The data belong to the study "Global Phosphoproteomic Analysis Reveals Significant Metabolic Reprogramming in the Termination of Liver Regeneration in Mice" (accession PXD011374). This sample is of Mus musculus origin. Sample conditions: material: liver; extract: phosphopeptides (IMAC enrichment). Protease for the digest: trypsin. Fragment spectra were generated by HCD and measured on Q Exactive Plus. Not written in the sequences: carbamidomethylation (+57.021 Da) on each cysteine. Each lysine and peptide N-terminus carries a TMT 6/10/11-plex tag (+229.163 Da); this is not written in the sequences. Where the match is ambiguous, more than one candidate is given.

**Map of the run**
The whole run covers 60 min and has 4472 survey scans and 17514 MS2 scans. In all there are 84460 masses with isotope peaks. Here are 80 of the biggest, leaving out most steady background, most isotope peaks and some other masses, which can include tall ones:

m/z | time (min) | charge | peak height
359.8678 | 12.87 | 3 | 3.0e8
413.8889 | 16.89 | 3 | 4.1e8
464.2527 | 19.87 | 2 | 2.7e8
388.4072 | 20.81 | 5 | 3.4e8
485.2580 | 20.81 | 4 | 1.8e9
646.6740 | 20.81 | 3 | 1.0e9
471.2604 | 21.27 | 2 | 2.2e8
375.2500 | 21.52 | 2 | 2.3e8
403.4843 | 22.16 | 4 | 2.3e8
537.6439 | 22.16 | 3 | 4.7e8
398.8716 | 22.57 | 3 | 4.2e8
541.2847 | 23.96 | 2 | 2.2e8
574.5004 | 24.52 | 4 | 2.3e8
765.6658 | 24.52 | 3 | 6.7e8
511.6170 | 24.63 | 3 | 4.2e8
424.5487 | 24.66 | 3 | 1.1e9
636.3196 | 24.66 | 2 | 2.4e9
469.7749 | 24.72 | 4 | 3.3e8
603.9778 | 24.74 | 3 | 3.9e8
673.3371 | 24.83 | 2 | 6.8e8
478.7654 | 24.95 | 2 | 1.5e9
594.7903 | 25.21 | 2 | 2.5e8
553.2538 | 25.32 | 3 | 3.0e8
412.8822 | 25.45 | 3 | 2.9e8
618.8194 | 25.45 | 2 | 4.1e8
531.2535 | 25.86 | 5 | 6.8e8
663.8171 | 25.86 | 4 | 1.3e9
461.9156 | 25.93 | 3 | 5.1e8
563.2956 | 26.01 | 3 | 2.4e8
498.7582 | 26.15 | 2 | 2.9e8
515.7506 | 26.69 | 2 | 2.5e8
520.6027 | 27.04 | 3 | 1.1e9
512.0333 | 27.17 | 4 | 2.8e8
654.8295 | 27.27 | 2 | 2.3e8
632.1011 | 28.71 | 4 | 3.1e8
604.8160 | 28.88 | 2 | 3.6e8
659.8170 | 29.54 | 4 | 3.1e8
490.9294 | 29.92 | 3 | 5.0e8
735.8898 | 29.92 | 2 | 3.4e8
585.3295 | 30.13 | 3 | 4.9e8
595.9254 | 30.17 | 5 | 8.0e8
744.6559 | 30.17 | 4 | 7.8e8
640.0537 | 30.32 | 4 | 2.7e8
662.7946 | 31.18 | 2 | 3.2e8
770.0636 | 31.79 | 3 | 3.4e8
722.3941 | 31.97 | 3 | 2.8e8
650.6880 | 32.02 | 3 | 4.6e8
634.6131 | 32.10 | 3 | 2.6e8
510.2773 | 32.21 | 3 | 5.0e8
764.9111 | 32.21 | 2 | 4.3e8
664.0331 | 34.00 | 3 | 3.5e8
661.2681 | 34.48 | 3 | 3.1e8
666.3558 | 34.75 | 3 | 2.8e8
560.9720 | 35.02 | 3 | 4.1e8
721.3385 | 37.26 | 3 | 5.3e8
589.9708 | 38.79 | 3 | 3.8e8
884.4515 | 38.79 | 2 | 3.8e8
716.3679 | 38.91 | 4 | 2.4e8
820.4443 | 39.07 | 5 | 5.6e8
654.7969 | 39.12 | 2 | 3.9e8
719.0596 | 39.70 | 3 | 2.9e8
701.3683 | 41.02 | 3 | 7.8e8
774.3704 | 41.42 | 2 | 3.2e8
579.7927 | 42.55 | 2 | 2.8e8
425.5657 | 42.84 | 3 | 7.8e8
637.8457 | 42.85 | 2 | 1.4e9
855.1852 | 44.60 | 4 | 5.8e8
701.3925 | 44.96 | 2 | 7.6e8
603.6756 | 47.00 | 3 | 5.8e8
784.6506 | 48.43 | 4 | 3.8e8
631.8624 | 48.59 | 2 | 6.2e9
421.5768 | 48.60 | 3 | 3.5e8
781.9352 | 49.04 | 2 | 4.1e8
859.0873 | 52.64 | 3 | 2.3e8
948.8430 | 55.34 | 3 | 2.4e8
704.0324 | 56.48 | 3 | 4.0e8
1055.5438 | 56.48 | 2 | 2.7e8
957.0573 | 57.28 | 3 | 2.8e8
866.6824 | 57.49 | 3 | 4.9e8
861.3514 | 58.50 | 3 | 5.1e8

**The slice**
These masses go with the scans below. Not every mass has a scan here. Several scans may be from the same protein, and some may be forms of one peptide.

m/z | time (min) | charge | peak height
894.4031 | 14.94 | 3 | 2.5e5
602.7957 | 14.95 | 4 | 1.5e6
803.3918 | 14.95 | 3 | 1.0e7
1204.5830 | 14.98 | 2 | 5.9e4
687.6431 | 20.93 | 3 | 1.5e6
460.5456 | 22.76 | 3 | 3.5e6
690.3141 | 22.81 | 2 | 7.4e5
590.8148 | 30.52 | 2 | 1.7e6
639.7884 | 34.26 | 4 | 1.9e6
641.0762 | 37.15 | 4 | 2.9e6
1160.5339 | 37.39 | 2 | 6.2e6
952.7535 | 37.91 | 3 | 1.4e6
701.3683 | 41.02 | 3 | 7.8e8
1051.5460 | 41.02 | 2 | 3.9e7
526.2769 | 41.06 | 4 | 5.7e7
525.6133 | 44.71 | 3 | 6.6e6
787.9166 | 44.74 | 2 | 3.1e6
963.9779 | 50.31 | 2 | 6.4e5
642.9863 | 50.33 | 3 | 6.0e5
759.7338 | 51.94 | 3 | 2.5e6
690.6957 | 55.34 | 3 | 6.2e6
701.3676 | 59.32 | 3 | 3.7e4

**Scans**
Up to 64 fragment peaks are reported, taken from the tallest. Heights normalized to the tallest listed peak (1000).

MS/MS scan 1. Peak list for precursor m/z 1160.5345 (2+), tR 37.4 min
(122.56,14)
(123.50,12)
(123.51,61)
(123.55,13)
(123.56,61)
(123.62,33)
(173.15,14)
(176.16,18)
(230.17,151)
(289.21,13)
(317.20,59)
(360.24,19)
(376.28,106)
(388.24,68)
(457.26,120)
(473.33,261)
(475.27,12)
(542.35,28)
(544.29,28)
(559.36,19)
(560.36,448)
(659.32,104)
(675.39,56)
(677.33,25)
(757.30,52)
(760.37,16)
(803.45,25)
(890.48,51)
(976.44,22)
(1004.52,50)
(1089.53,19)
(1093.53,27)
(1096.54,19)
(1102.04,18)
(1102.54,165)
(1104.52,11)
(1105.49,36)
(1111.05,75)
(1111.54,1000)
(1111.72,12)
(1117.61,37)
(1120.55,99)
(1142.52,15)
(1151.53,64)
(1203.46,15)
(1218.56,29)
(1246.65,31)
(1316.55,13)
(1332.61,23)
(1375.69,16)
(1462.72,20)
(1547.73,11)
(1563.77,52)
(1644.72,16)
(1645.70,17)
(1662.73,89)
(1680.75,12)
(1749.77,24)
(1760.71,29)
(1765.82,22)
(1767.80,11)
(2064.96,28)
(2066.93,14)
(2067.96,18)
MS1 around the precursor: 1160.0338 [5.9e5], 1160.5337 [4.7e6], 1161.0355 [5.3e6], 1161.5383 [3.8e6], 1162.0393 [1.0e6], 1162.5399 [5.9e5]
Ions assigned: p-H3PO4(2+) at 1111.54; y3 at 560.36; y2 at 473.33; cleaved tag at 230.17; b3-H3PO4 at 457.26; y1 at 376.28; b5-H3PO4 at 659.32; b14-H3PO4 at 1662.73; b2 at 388.24; p-H2O(2+) at 1151.53; b1 at 317.20; y4 at 675.39; b5 at 757.30; y12 at 1563.77; y6 at 890.48; y7 at 1004.52; y8 at 1117.61; b9-H3PO4 at 1105.49; y9 at 1246.65; b10-H3PO4 at 1218.56; b14 at 1760.71; y3-H2O at 542.35; b4-H3PO4 at 544.29; y5 at 803.45; b15-H3PO4 at 1749.77; b11-H3PO4 at 1332.61; y14 at 1765.82; b8-H3PO4 at 976.44; y11 at 1462.72; a2 at 360.24; y10 at 1375.69; b6-H3PO4 at 760.37; b9 at 1203.46; a1 at 289.21; b10 at 1316.55
Interpretation: SAS[Phospho]SDTSEELNSQDSPK
Confidence: 0.70
Not ruled out: SASS[Phospho]DTSEELNSQDSPK - 0.30
Too few site-determining ions to place the modification firmly.

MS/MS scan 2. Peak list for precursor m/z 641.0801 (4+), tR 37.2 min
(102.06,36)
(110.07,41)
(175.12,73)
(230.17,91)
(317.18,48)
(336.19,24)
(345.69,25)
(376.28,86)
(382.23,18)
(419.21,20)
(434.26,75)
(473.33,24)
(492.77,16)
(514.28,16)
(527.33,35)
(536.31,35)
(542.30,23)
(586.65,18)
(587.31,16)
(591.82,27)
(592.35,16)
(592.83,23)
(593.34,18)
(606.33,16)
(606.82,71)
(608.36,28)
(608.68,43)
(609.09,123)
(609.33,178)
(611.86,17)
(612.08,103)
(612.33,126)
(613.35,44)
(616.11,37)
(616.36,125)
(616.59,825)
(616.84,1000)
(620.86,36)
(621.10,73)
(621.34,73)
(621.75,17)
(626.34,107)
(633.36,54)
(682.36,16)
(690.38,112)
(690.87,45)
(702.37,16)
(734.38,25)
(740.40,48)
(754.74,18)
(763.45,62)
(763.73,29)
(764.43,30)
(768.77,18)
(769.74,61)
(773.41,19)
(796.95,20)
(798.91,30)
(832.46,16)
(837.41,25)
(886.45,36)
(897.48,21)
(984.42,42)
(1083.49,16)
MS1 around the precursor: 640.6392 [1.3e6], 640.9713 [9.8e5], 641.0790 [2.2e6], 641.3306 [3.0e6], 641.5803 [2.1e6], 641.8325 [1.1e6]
Ions assigned: p-H3PO4(4+) isotope at 616.84; p-H3PO4(4+) at 616.59; y12(2+) at 626.34; cleaved tag at 230.17; y8(2+) at 434.26; y1 at 175.12; b9-H3PO4(2+) at 606.82; y7-NH3 at 763.45; y14(2+) at 740.40; y13(2+) at 690.87; Imm-E at 102.06; y5 at 527.33; b13-H3PO4(2+) at 798.91; b12-H3PO4(2+) at 734.38; b4-H3PO4(2+) at 336.19; y10(2+) at 542.30; y15(2+) at 796.95; y7-NH3(2+) at 382.23; y16(2+) at 832.46; b7-H3PO4(2+) at 492.77; y13-NH3(2+) at 682.36
Interpretation: ES[Phospho]SREALVEPASESPRPALAR
Confidence: 0.60
Not ruled out: ESS[Phospho]REALVEPASESPRPALAR - 0.40
Too few site-determining ions to place the modification firmly.

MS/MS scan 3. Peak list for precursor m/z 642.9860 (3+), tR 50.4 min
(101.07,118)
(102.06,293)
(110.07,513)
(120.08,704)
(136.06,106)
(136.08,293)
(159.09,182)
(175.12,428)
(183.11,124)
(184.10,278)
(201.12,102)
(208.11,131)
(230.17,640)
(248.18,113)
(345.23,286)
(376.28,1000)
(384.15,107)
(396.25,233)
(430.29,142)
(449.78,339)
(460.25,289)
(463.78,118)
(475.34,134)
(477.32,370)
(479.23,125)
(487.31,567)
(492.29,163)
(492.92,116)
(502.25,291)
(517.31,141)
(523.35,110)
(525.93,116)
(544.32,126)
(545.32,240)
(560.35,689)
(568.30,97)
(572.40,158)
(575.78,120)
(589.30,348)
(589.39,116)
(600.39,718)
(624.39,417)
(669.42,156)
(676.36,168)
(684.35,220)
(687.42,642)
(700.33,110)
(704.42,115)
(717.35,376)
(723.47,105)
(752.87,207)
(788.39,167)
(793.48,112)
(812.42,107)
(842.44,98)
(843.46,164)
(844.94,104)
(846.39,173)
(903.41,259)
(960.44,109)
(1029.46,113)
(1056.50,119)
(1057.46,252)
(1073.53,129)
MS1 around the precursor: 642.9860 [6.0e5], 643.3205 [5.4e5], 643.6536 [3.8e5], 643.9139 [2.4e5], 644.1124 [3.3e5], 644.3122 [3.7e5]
Ions assigned: b4 at 600.39; b5 at 687.42; cleaved tag at 230.17; b3 at 487.31; y1 at 175.12; y6 at 717.35; y5 at 589.30; Imm-E at 102.06; y4 at 460.25; y3 at 345.23; y8 at 903.41; y7 at 846.39; b2 at 430.29; Imm-Q at 101.07; y10-H3PO4 at 1029.46; y6-NH3 at 700.33; y9 at 960.44
Interpretation: SLGLSLS[Phospho]GGEQEDAVR
Confidence: 0.98

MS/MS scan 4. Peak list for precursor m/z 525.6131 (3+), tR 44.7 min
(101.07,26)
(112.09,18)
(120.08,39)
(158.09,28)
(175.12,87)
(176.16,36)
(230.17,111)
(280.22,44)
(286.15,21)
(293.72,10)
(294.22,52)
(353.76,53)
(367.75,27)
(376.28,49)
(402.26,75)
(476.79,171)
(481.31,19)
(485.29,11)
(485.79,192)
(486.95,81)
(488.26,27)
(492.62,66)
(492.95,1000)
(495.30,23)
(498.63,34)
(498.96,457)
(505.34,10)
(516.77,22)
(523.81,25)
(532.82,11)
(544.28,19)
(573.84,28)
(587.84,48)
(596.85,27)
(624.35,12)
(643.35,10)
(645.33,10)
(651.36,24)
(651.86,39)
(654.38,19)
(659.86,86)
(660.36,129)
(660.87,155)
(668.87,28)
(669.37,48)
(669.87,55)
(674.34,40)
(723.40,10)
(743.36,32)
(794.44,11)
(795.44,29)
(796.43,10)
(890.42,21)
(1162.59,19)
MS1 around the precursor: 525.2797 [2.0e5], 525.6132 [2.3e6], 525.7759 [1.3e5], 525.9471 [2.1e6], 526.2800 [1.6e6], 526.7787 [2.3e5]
Ions assigned: p-H3PO4(3+) at 492.95; cleaved tag at 230.17; y1 at 175.12; b3-H3PO4(2+) at 402.26; b1(2+) at 294.22; b6-H3PO4(2+) at 587.84; y5 at 674.34; Imm-F at 120.08; y6-H3PO4 at 743.36; y1-NH3 at 158.09; b2(2+) at 367.75; y4 at 488.26; Imm-Q at 101.07; b5-H3PO4(2+) at 523.81; b4-H3PO4(2+) at 495.30; y7-H3PO4 at 890.42; y2-NH3 at 286.15; Imm-R-NH3 at 112.09
Interpretation: KFS[Phospho]WGQQR
Confidence: 0.99

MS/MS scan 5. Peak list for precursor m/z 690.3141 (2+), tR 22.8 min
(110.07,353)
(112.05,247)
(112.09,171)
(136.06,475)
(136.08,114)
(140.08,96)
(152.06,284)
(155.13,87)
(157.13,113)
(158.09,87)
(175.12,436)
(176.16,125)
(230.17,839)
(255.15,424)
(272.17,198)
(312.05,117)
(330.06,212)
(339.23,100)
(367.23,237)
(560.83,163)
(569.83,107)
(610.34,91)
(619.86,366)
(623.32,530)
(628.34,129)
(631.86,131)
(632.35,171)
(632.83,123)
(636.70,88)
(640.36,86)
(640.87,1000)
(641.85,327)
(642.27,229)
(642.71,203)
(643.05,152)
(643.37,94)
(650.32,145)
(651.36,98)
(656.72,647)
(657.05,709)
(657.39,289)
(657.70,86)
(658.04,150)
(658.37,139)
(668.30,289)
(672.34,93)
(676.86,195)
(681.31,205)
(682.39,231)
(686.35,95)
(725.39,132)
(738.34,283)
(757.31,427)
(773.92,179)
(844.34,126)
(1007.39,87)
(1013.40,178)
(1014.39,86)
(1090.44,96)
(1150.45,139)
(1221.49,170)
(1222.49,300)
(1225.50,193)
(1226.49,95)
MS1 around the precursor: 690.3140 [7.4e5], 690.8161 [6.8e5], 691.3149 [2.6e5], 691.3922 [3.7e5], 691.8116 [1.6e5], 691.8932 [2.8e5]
Ions assigned: cleaved tag at 230.17; y5 at 623.32; y1 at 175.12; b4 at 757.31; y2-NH3 at 255.15; Imm-H at 110.07; y6 at 738.34; b1 at 367.23; p-H2O(2+) at 681.31; y2 at 272.17; y8 at 1013.40; Imm-R-NH3 at 112.09; b5 at 844.34; Imm-Y at 136.08; a1 at 339.23; b7-H2O at 1090.44; y1-NH3 at 158.09
Interpretation: HCDDSYTPR
Confidence: 0.99

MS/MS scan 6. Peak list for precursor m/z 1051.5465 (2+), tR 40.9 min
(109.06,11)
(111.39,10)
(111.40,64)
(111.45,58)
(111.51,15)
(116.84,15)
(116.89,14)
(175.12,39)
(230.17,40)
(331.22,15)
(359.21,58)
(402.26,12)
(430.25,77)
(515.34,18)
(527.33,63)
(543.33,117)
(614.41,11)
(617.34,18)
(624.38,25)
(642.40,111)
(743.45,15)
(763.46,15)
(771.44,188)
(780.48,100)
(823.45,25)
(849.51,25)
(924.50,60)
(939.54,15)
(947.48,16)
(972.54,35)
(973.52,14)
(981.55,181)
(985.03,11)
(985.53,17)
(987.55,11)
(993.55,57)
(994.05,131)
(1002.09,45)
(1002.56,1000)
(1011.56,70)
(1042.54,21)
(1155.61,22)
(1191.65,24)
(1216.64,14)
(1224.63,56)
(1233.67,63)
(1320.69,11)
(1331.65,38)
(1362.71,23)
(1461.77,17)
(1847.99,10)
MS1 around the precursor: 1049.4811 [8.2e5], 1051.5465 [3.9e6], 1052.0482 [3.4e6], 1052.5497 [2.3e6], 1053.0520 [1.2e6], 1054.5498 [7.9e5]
Ions assigned: p-H3PO4(2+) at 1002.56; b5 at 771.44; b3 at 543.33; b4 at 642.40; y7 at 780.48; b2 at 430.25; y12-H3PO4 at 1233.67; y5 at 527.33; b1 at 359.21; b10-H3PO4 at 1224.63; cleaved tag at 230.17; y1 at 175.12; y12 at 1331.65; y8-H3PO4 at 849.51; y13-H3PO4 at 1362.71; b9 at 1155.61; p-H2O(2+) at 1042.54; y12-H3PO4(2+) at 617.34; a3 at 515.34; y14-H3PO4 at 1461.77; y8 at 947.48; a1 at 331.22; b7 at 939.54; a5 at 743.45; y7-NH3 at 763.46; a2 at 402.26; a4 at 614.41
Interpretation: EALVEPASES[Phospho]PRPALAR
Confidence: 0.99

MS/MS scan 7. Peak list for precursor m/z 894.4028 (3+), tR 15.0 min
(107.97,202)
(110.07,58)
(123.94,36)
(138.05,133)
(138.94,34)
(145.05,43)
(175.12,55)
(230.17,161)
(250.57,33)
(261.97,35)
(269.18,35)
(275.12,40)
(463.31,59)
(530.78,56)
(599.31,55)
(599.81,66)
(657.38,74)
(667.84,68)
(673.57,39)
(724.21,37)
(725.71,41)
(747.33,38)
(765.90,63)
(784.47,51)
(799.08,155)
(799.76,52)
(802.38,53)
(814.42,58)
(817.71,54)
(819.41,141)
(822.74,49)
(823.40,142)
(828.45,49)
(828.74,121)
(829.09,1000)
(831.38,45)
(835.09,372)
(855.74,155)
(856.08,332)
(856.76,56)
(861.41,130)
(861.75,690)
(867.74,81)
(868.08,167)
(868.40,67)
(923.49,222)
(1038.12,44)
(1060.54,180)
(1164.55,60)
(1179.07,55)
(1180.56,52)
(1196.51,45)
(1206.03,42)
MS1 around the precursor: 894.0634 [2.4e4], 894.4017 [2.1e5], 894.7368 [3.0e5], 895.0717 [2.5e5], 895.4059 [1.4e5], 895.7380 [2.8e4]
Ions assigned: p-H3PO4(3+) at 861.75; y6 at 923.49; y7 at 1060.54; cleaved tag at 230.17; y4 at 657.38; y9(2+) at 667.84; y8(2+) isotope at 599.81; y11(2+) at 765.90; y2 at 463.31; Imm-H at 110.07; y7(2+) at 530.78; y8(2+) at 599.31
Interpretation: S[Phospho]SSRPCS[Phospho]PVHHHHEGHSK
Confidence: 0.25
Not ruled out: SSS[Phospho]RPCS[Phospho]PVHHHHEGHSK - 0.20; SS[Phospho]SRPCS[Phospho]PVHHHHEGHSK - 0.20; S[Phospho]S[Phospho]SRPCSPVHHHHEGHSK - 0.05; something else - 0.30
Too few site-determining ions to place the modification firmly.

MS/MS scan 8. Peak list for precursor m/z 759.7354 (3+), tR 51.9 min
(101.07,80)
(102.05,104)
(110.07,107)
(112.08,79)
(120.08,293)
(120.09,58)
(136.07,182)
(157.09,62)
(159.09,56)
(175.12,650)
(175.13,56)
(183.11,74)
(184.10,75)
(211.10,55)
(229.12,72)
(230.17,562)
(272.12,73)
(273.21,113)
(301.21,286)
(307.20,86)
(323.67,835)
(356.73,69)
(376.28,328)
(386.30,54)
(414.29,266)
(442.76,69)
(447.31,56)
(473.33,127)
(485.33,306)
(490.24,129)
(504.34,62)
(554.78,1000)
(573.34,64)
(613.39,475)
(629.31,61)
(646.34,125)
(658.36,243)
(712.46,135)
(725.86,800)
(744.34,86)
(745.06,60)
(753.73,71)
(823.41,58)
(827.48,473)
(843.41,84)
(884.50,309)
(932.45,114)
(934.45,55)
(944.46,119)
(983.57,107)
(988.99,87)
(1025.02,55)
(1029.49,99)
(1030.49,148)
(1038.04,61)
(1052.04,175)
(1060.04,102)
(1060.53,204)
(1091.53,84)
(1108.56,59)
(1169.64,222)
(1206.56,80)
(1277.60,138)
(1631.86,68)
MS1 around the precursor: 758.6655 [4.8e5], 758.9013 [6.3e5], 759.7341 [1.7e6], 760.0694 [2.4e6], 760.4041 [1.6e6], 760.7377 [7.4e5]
Ions assigned: y8(2+) at 554.78; y4(2+) at 323.67; y12(2+) at 725.86; cleaved tag at 230.17; b4 at 613.39; b6 at 827.48; b7 at 884.50; b3 at 485.33; Imm-F at 120.08; b1 at 301.21; b2 at 414.29; b10 at 1169.64; b17(2+) at 1052.04; y10-NH3 at 1277.60; b5 at 712.46; y3 at 490.24; y4 at 646.34; y7-NH3 at 944.46; y16(2+) at 932.45; a1 at 273.21; b8 at 983.57; y17(2+) at 988.99; y5-NH3 at 744.34; y6-NH3 at 843.41; y8-NH3 at 1091.53; y9-NH3 at 1206.56; int VDG at 272.12; p-H2O(3+) at 753.73; b14 at 1631.86; y4-NH3 at 629.31; y8 at 1108.56; Imm-W at 159.09; a2 at 386.30
Interpretation: ALAQVDGVADFTVDRWER
Confidence: 0.99

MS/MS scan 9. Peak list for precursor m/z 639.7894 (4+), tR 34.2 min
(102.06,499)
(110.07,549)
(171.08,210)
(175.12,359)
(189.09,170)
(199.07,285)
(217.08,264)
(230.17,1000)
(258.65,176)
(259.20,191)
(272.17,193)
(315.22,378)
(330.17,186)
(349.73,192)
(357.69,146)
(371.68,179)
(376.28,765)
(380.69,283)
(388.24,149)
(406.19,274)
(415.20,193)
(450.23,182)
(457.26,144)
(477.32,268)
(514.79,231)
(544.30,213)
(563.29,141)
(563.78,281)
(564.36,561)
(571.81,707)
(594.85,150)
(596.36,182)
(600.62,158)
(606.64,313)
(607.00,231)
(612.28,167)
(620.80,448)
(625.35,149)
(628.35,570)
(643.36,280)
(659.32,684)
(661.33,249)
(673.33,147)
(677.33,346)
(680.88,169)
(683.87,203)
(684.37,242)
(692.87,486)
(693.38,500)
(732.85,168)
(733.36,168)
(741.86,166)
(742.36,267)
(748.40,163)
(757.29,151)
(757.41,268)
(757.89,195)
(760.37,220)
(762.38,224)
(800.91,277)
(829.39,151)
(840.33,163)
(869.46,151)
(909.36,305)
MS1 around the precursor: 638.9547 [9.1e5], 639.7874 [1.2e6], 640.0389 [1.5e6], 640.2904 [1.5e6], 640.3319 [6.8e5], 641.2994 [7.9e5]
Ions assigned: cleaved tag at 230.17; y8-H3PO4(2+) at 571.81; b5-H3PO4 at 659.32; y9-H3PO4(2+) at 628.35; Imm-E at 102.06; y10-H3PO4(2+) at 692.87; y8(2+) at 620.80; y3(2+) at 315.22; y1 at 175.12; y9(2+) at 677.33; y7(2+) at 563.78; y12-H3PO4(2+) at 800.91; y10(2+) isotope at 742.36; y7-H3PO4(2+) at 514.79; b6-H3PO4 at 760.37; b4-H3PO4 at 544.30; y4-H3PO4(2+) at 349.73; y10-H2O(2+) isotope at 733.36; y10-H2O(2+) at 732.85; y8-NH3(2+) at 612.28; y10(2+) at 741.86; b6-H2O at 840.33; y13(3+) at 600.62; b5 at 757.29; b2 at 388.24; b3-H3PO4 at 457.26
Interpretation: SAS[Phospho]SDTSEELNSQDS[Phospho]PKR
Confidence: 0.65
Not ruled out: SASS[Phospho]DTSEELNSQDS[Phospho]PKR - 0.25
Too few site-determining ions to place the modification firmly.

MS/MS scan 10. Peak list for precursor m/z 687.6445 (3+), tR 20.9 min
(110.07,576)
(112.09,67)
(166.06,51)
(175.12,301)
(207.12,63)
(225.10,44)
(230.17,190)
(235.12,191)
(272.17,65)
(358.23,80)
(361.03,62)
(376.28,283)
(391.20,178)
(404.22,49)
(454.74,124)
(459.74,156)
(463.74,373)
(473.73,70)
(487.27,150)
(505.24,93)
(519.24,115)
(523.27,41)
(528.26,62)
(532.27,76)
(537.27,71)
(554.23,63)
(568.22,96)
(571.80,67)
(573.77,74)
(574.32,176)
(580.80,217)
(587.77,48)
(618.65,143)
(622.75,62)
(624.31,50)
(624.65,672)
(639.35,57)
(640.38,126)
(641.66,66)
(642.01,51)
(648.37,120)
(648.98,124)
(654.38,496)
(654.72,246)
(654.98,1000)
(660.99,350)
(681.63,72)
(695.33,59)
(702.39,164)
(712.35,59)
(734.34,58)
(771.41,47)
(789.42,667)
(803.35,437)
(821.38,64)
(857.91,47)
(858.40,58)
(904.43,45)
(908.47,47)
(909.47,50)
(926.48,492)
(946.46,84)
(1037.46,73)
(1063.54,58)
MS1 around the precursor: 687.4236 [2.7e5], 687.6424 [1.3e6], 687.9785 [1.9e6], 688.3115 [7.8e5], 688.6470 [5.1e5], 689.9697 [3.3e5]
Ions assigned: p-H3PO4(3+) at 654.98; y7 at 789.42; Imm-H at 110.07; y8 at 926.48; b5-H3PO4 at 803.35; y8(2+) at 463.74; y1 at 175.12; y10(2+) at 580.80; int PH at 235.12; cleaved tag at 230.17; y6 at 702.39; b2 at 487.27; y8-H2O(2+) at 454.74; b7-H3PO4(2+) at 519.24; b7(2+) at 568.22; b1 at 358.23; y9(2+) at 532.27; b7-H3PO4 at 1037.46; y10-H2O(2+) at 571.80; Imm-R-NH3 at 112.09; int PH-CO at 207.12; y12-H3PO4(2+) at 695.33; b4 at 734.34; y9 at 1063.54; y8-H2O isotope at 909.47; y3 at 404.22; b8-H3PO4(2+) at 587.77; y7-H2O at 771.41; y8-H2O at 908.47; int HS at 225.10; y9-H2O(2+) at 523.27
Interpretation: QESCS[Phospho]PHHSQGLTQR
Confidence: 0.95

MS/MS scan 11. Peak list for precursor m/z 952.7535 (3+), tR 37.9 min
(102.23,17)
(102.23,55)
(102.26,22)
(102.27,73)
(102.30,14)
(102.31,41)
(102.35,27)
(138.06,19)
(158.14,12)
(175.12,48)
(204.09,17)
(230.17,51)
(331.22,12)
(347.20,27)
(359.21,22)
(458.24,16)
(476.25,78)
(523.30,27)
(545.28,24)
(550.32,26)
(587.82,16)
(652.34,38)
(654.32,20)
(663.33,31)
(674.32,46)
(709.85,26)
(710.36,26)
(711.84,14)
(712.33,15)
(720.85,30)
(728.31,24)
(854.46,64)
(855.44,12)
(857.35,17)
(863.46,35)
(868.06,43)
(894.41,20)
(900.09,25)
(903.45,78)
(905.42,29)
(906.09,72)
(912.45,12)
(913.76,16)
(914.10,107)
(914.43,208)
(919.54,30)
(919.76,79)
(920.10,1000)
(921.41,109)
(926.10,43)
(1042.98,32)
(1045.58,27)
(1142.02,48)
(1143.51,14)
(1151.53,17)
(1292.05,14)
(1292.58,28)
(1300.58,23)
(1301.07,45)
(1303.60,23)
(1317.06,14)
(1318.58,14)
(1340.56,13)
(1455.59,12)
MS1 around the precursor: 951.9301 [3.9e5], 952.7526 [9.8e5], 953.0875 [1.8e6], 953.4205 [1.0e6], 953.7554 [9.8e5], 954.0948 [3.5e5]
Ions assigned: cleaved tag at 230.17; y1 at 175.12; y8 at 905.42; b10-H2O at 1300.58; y13(2+) isotope at 712.33; b10 at 1318.58; y13(2+) at 711.84; b1 at 331.22
Interpretation: TNSEQVDEDADVDTAMASLDEQSR at M+1
Confidence: 0.40
Not ruled out: TECEEFSAFSTEGVDGSMTWNSR - 0.05; something else - 0.55
Different peptides fit this precursor.

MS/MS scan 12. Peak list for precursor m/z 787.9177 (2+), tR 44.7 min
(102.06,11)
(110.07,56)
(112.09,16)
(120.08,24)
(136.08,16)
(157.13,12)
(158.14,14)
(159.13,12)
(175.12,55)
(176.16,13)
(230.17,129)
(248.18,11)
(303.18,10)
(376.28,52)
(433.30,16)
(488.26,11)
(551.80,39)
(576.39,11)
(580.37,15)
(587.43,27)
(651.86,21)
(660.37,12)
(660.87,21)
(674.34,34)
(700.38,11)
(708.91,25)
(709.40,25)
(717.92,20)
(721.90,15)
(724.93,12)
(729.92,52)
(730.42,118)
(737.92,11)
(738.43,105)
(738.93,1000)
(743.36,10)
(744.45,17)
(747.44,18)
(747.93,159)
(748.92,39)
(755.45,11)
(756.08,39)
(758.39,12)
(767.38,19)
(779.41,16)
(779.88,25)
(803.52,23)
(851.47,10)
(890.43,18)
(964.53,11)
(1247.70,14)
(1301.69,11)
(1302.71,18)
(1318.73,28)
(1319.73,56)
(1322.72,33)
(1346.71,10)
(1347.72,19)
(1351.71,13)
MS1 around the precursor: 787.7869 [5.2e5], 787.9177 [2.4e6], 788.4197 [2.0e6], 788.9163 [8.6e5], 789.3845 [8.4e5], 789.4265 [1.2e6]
Same neutral mass as scan 4, in a different charge state and at about the same time. Shared peaks include that scan's y1, y4 and y5.
Ions assigned: p-H3PO4(2+) at 738.93; cleaved tag at 230.17; y1 at 175.12; y5 at 674.34; b1 at 587.43; Imm-F at 120.08; b3-H3PO4 at 803.52; y7-H3PO4 at 890.43; Imm-R-NH3 at 112.09; p-NH3(2+) at 779.41; y4 at 488.26; y2 at 303.18; y6-H3PO4 at 743.36
Interpretation: KFS[Phospho]WGQQR
Confidence: 0.99

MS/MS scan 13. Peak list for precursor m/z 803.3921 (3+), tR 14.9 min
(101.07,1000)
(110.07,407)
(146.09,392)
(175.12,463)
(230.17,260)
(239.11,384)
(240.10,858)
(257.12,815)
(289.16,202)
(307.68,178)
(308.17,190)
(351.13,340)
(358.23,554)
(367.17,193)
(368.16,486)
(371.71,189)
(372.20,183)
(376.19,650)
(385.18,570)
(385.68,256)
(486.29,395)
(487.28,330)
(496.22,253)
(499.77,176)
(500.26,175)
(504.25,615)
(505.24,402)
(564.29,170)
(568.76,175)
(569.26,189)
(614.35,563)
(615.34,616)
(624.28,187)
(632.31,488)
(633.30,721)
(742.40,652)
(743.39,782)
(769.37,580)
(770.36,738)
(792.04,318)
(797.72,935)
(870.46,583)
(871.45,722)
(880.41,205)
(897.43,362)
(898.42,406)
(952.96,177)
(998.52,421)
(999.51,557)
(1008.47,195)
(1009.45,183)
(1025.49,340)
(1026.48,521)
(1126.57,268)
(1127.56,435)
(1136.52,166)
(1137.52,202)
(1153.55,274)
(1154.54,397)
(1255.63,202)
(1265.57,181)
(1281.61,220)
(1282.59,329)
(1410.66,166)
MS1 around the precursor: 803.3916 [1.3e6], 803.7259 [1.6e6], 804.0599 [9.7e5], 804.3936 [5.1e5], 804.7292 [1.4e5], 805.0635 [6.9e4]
Ions assigned: Imm-Q at 101.07; b4 at 742.40; y3 at 376.19; y4 at 504.25; b5 at 870.46; y6 at 769.37; y6(2+) at 385.18; b3 at 614.35; b1 at 358.23; y5 at 632.31; y1 at 175.12; b6 at 998.52; Imm-H at 110.07; y9 isotope at 1154.54; b2 at 486.29; y7 at 897.43; y8 at 1025.49; y9 at 1153.55; b7 at 1126.57; cleaved tag at 230.17; y10 at 1281.61; y7-NH3 at 880.41; y9-NH3 isotope at 1137.52; y2 at 289.16; y8-NH3 at 1008.47; y9-NH3(2+) at 568.76; y9-NH3 at 1136.52
Interpretation: QQQQQQQQQQQHQQSNR at M+1
Confidence: 0.90

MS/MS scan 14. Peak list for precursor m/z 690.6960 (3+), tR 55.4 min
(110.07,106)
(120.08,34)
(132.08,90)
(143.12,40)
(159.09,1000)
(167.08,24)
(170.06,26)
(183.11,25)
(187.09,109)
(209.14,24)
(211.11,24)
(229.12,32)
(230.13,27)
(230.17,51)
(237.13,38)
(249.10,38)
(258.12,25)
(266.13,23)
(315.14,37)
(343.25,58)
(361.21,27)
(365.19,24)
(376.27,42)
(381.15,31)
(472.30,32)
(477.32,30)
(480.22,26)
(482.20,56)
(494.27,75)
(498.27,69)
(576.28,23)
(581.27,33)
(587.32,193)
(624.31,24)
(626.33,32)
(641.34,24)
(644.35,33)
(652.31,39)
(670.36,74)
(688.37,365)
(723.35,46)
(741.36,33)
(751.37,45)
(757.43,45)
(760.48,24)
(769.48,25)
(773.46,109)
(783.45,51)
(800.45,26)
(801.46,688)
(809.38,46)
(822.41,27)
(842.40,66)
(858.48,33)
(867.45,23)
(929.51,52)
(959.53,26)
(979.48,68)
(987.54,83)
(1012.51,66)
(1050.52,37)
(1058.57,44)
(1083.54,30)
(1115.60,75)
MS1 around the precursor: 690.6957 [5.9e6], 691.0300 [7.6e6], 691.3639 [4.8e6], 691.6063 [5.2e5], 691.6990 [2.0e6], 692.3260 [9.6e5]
Ions assigned: none
Interpretation: not identified

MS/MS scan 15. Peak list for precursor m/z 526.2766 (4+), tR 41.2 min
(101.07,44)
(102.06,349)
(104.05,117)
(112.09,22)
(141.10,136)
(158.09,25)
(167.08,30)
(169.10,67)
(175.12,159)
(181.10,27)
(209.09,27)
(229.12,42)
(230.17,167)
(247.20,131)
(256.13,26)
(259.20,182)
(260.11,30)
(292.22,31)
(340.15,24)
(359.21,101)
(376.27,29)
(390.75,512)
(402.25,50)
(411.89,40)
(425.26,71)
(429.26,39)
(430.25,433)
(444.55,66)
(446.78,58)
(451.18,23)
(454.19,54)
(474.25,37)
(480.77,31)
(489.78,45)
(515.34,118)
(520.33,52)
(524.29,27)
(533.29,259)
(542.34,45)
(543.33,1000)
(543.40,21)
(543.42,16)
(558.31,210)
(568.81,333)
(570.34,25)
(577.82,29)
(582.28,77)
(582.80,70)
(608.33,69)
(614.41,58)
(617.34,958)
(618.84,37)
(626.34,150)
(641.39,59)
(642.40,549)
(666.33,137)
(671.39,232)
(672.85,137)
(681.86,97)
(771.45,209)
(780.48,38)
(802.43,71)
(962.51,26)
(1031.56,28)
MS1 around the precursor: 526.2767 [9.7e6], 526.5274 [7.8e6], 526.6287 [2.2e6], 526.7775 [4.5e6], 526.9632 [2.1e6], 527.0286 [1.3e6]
Same neutral mass as scan 6, in a different charge state and at about the same time. Recurring here: scan 6's b1, b2, b3, b4, b5, y1 and y7.
Ions assigned: b3 at 543.33; y12-H3PO4(2+) at 617.34; b4 at 642.40; y7(2+) at 390.75; b2 at 430.25; Imm-E at 102.06; y11-H3PO4(2+) at 568.81; y10-H3PO4(2+) at 533.29; b5 at 771.45; cleaved tag at 230.17; y1 at 175.12; y12(2+) at 666.33; int PA-CO at 141.10; a3 at 515.34; b1 at 359.21; y13-H3PO4(2+) at 681.86; y10(2+) at 582.28; y8-H3PO4(2+) at 425.26; int PA at 169.10; y12(3+) at 444.55; a4 at 614.41; a2 at 402.25; y9-H3PO4(2+) at 489.78; int VE at 229.12; y7 at 780.48; y8(2+) at 474.25; int PAS at 256.13; y1-NH3 at 158.09; Imm-R-NH3 at 112.09
Interpretation: EALVEPASES[Phospho]PRPALAR
Confidence: 0.99

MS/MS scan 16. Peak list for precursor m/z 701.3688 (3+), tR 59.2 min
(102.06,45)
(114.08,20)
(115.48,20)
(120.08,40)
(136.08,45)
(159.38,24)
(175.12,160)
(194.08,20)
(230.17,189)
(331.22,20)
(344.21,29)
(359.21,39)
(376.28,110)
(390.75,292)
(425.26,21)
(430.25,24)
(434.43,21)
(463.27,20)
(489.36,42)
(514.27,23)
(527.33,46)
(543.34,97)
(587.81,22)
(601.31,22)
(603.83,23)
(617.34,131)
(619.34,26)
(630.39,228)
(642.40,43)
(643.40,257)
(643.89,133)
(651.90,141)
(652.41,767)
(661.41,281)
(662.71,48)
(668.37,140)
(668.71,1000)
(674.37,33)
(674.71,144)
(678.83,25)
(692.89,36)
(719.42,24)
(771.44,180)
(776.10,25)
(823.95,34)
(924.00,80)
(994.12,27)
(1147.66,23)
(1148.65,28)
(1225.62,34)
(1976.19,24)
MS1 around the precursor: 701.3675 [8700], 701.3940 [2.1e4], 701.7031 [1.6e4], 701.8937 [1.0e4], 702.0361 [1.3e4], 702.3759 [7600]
Same neutral mass as scan 6, at another charge, but 18 min later. Shared peaks include that scan's b1, b2, b3, b4, b5, y1 and y5.
Ions assigned: p-H3PO4(3+) at 668.71; y7(2+) at 390.75; cleaved tag at 230.17; b5 at 771.44; y1 at 175.12; y12-H3PO4(2+) at 617.34; b3 at 543.34; y5 at 527.33; Imm-E at 102.06; b4 at 642.40; b1 at 359.21; b2 at 430.25; y8-H3PO4(2+) at 425.26; a1 at 331.22
Interpretation: EALVEPASES[Phospho]PRPALAR
Confidence: 0.95

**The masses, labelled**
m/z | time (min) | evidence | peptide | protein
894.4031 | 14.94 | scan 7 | S[Phospho]SSRPCS[Phospho]PVHHHHEGHSK (only a guess) | Usp20, if the peptide is right
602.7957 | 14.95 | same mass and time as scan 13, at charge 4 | QQQQQQQQQQQHQQSNR at M+1 | Gigyf2
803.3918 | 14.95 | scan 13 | QQQQQQQQQQQHQQSNR at M+1 | Gigyf2
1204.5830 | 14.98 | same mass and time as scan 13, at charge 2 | QQQQQQQQQQQHQQSNR at M+1 | Gigyf2
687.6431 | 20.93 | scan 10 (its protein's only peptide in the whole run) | QESCS[Phospho]PHHSQGLTQR | Znf687 (rests on one peptide)
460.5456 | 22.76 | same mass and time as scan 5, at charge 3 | HCDDSYTPR | Cpox
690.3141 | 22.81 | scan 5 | HCDDSYTPR | Cpox
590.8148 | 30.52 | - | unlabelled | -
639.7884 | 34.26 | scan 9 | SAS[Phospho]SDTSEELNSQDS[Phospho]PKR (site uncertain) | Nherf1
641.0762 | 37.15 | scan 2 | ES[Phospho]SREALVEPASESPRPALAR (site uncertain) | Nherf1
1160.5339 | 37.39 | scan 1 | SAS[Phospho]SDTSEELNSQDSPK (site uncertain) | Nherf1
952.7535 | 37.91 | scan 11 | TNSEQVDEDADVDTAMASLDEQSR at M+1 (only a guess) | Usp20, if the peptide is right
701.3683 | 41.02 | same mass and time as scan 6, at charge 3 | EALVEPASES[Phospho]PRPALAR | Nherf1
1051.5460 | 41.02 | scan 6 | EALVEPASES[Phospho]PRPALAR | Nherf1
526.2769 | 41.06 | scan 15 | EALVEPASES[Phospho]PRPALAR | Nherf1
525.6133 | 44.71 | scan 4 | KFS[Phospho]WGQQR | Usp20
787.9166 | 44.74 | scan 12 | KFS[Phospho]WGQQR | Usp20
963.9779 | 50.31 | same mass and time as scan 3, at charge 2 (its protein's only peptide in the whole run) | SLGLSLS[Phospho]GGEQEDAVR | Nagk (rests on one peptide)
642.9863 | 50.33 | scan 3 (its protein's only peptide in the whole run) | SLGLSLS[Phospho]GGEQEDAVR | Nagk (rests on one peptide)
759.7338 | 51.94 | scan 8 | ALAQVDGVADFTVDRWER | Cpox
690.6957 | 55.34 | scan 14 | unlabelled | -
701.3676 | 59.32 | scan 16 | EALVEPASES[Phospho]PRPALAR | Nherf1

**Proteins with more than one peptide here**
- Scans 1, 2, 6, 9, 15 and 16: 4 peptides of Na(+)/H(+) exchange regulatory cofactor NHE-RF1 (Nherf1, P70441). These scans cover residues 262-300 of its 355 residues.
- Scans 5 and 8: 2 peptides of Oxygen-dependent coproporphyrinogen-III oxidase, mitochondrial (Cpox, P36552). These scans cover residues 155-172 and 361-369 of its 443 residues.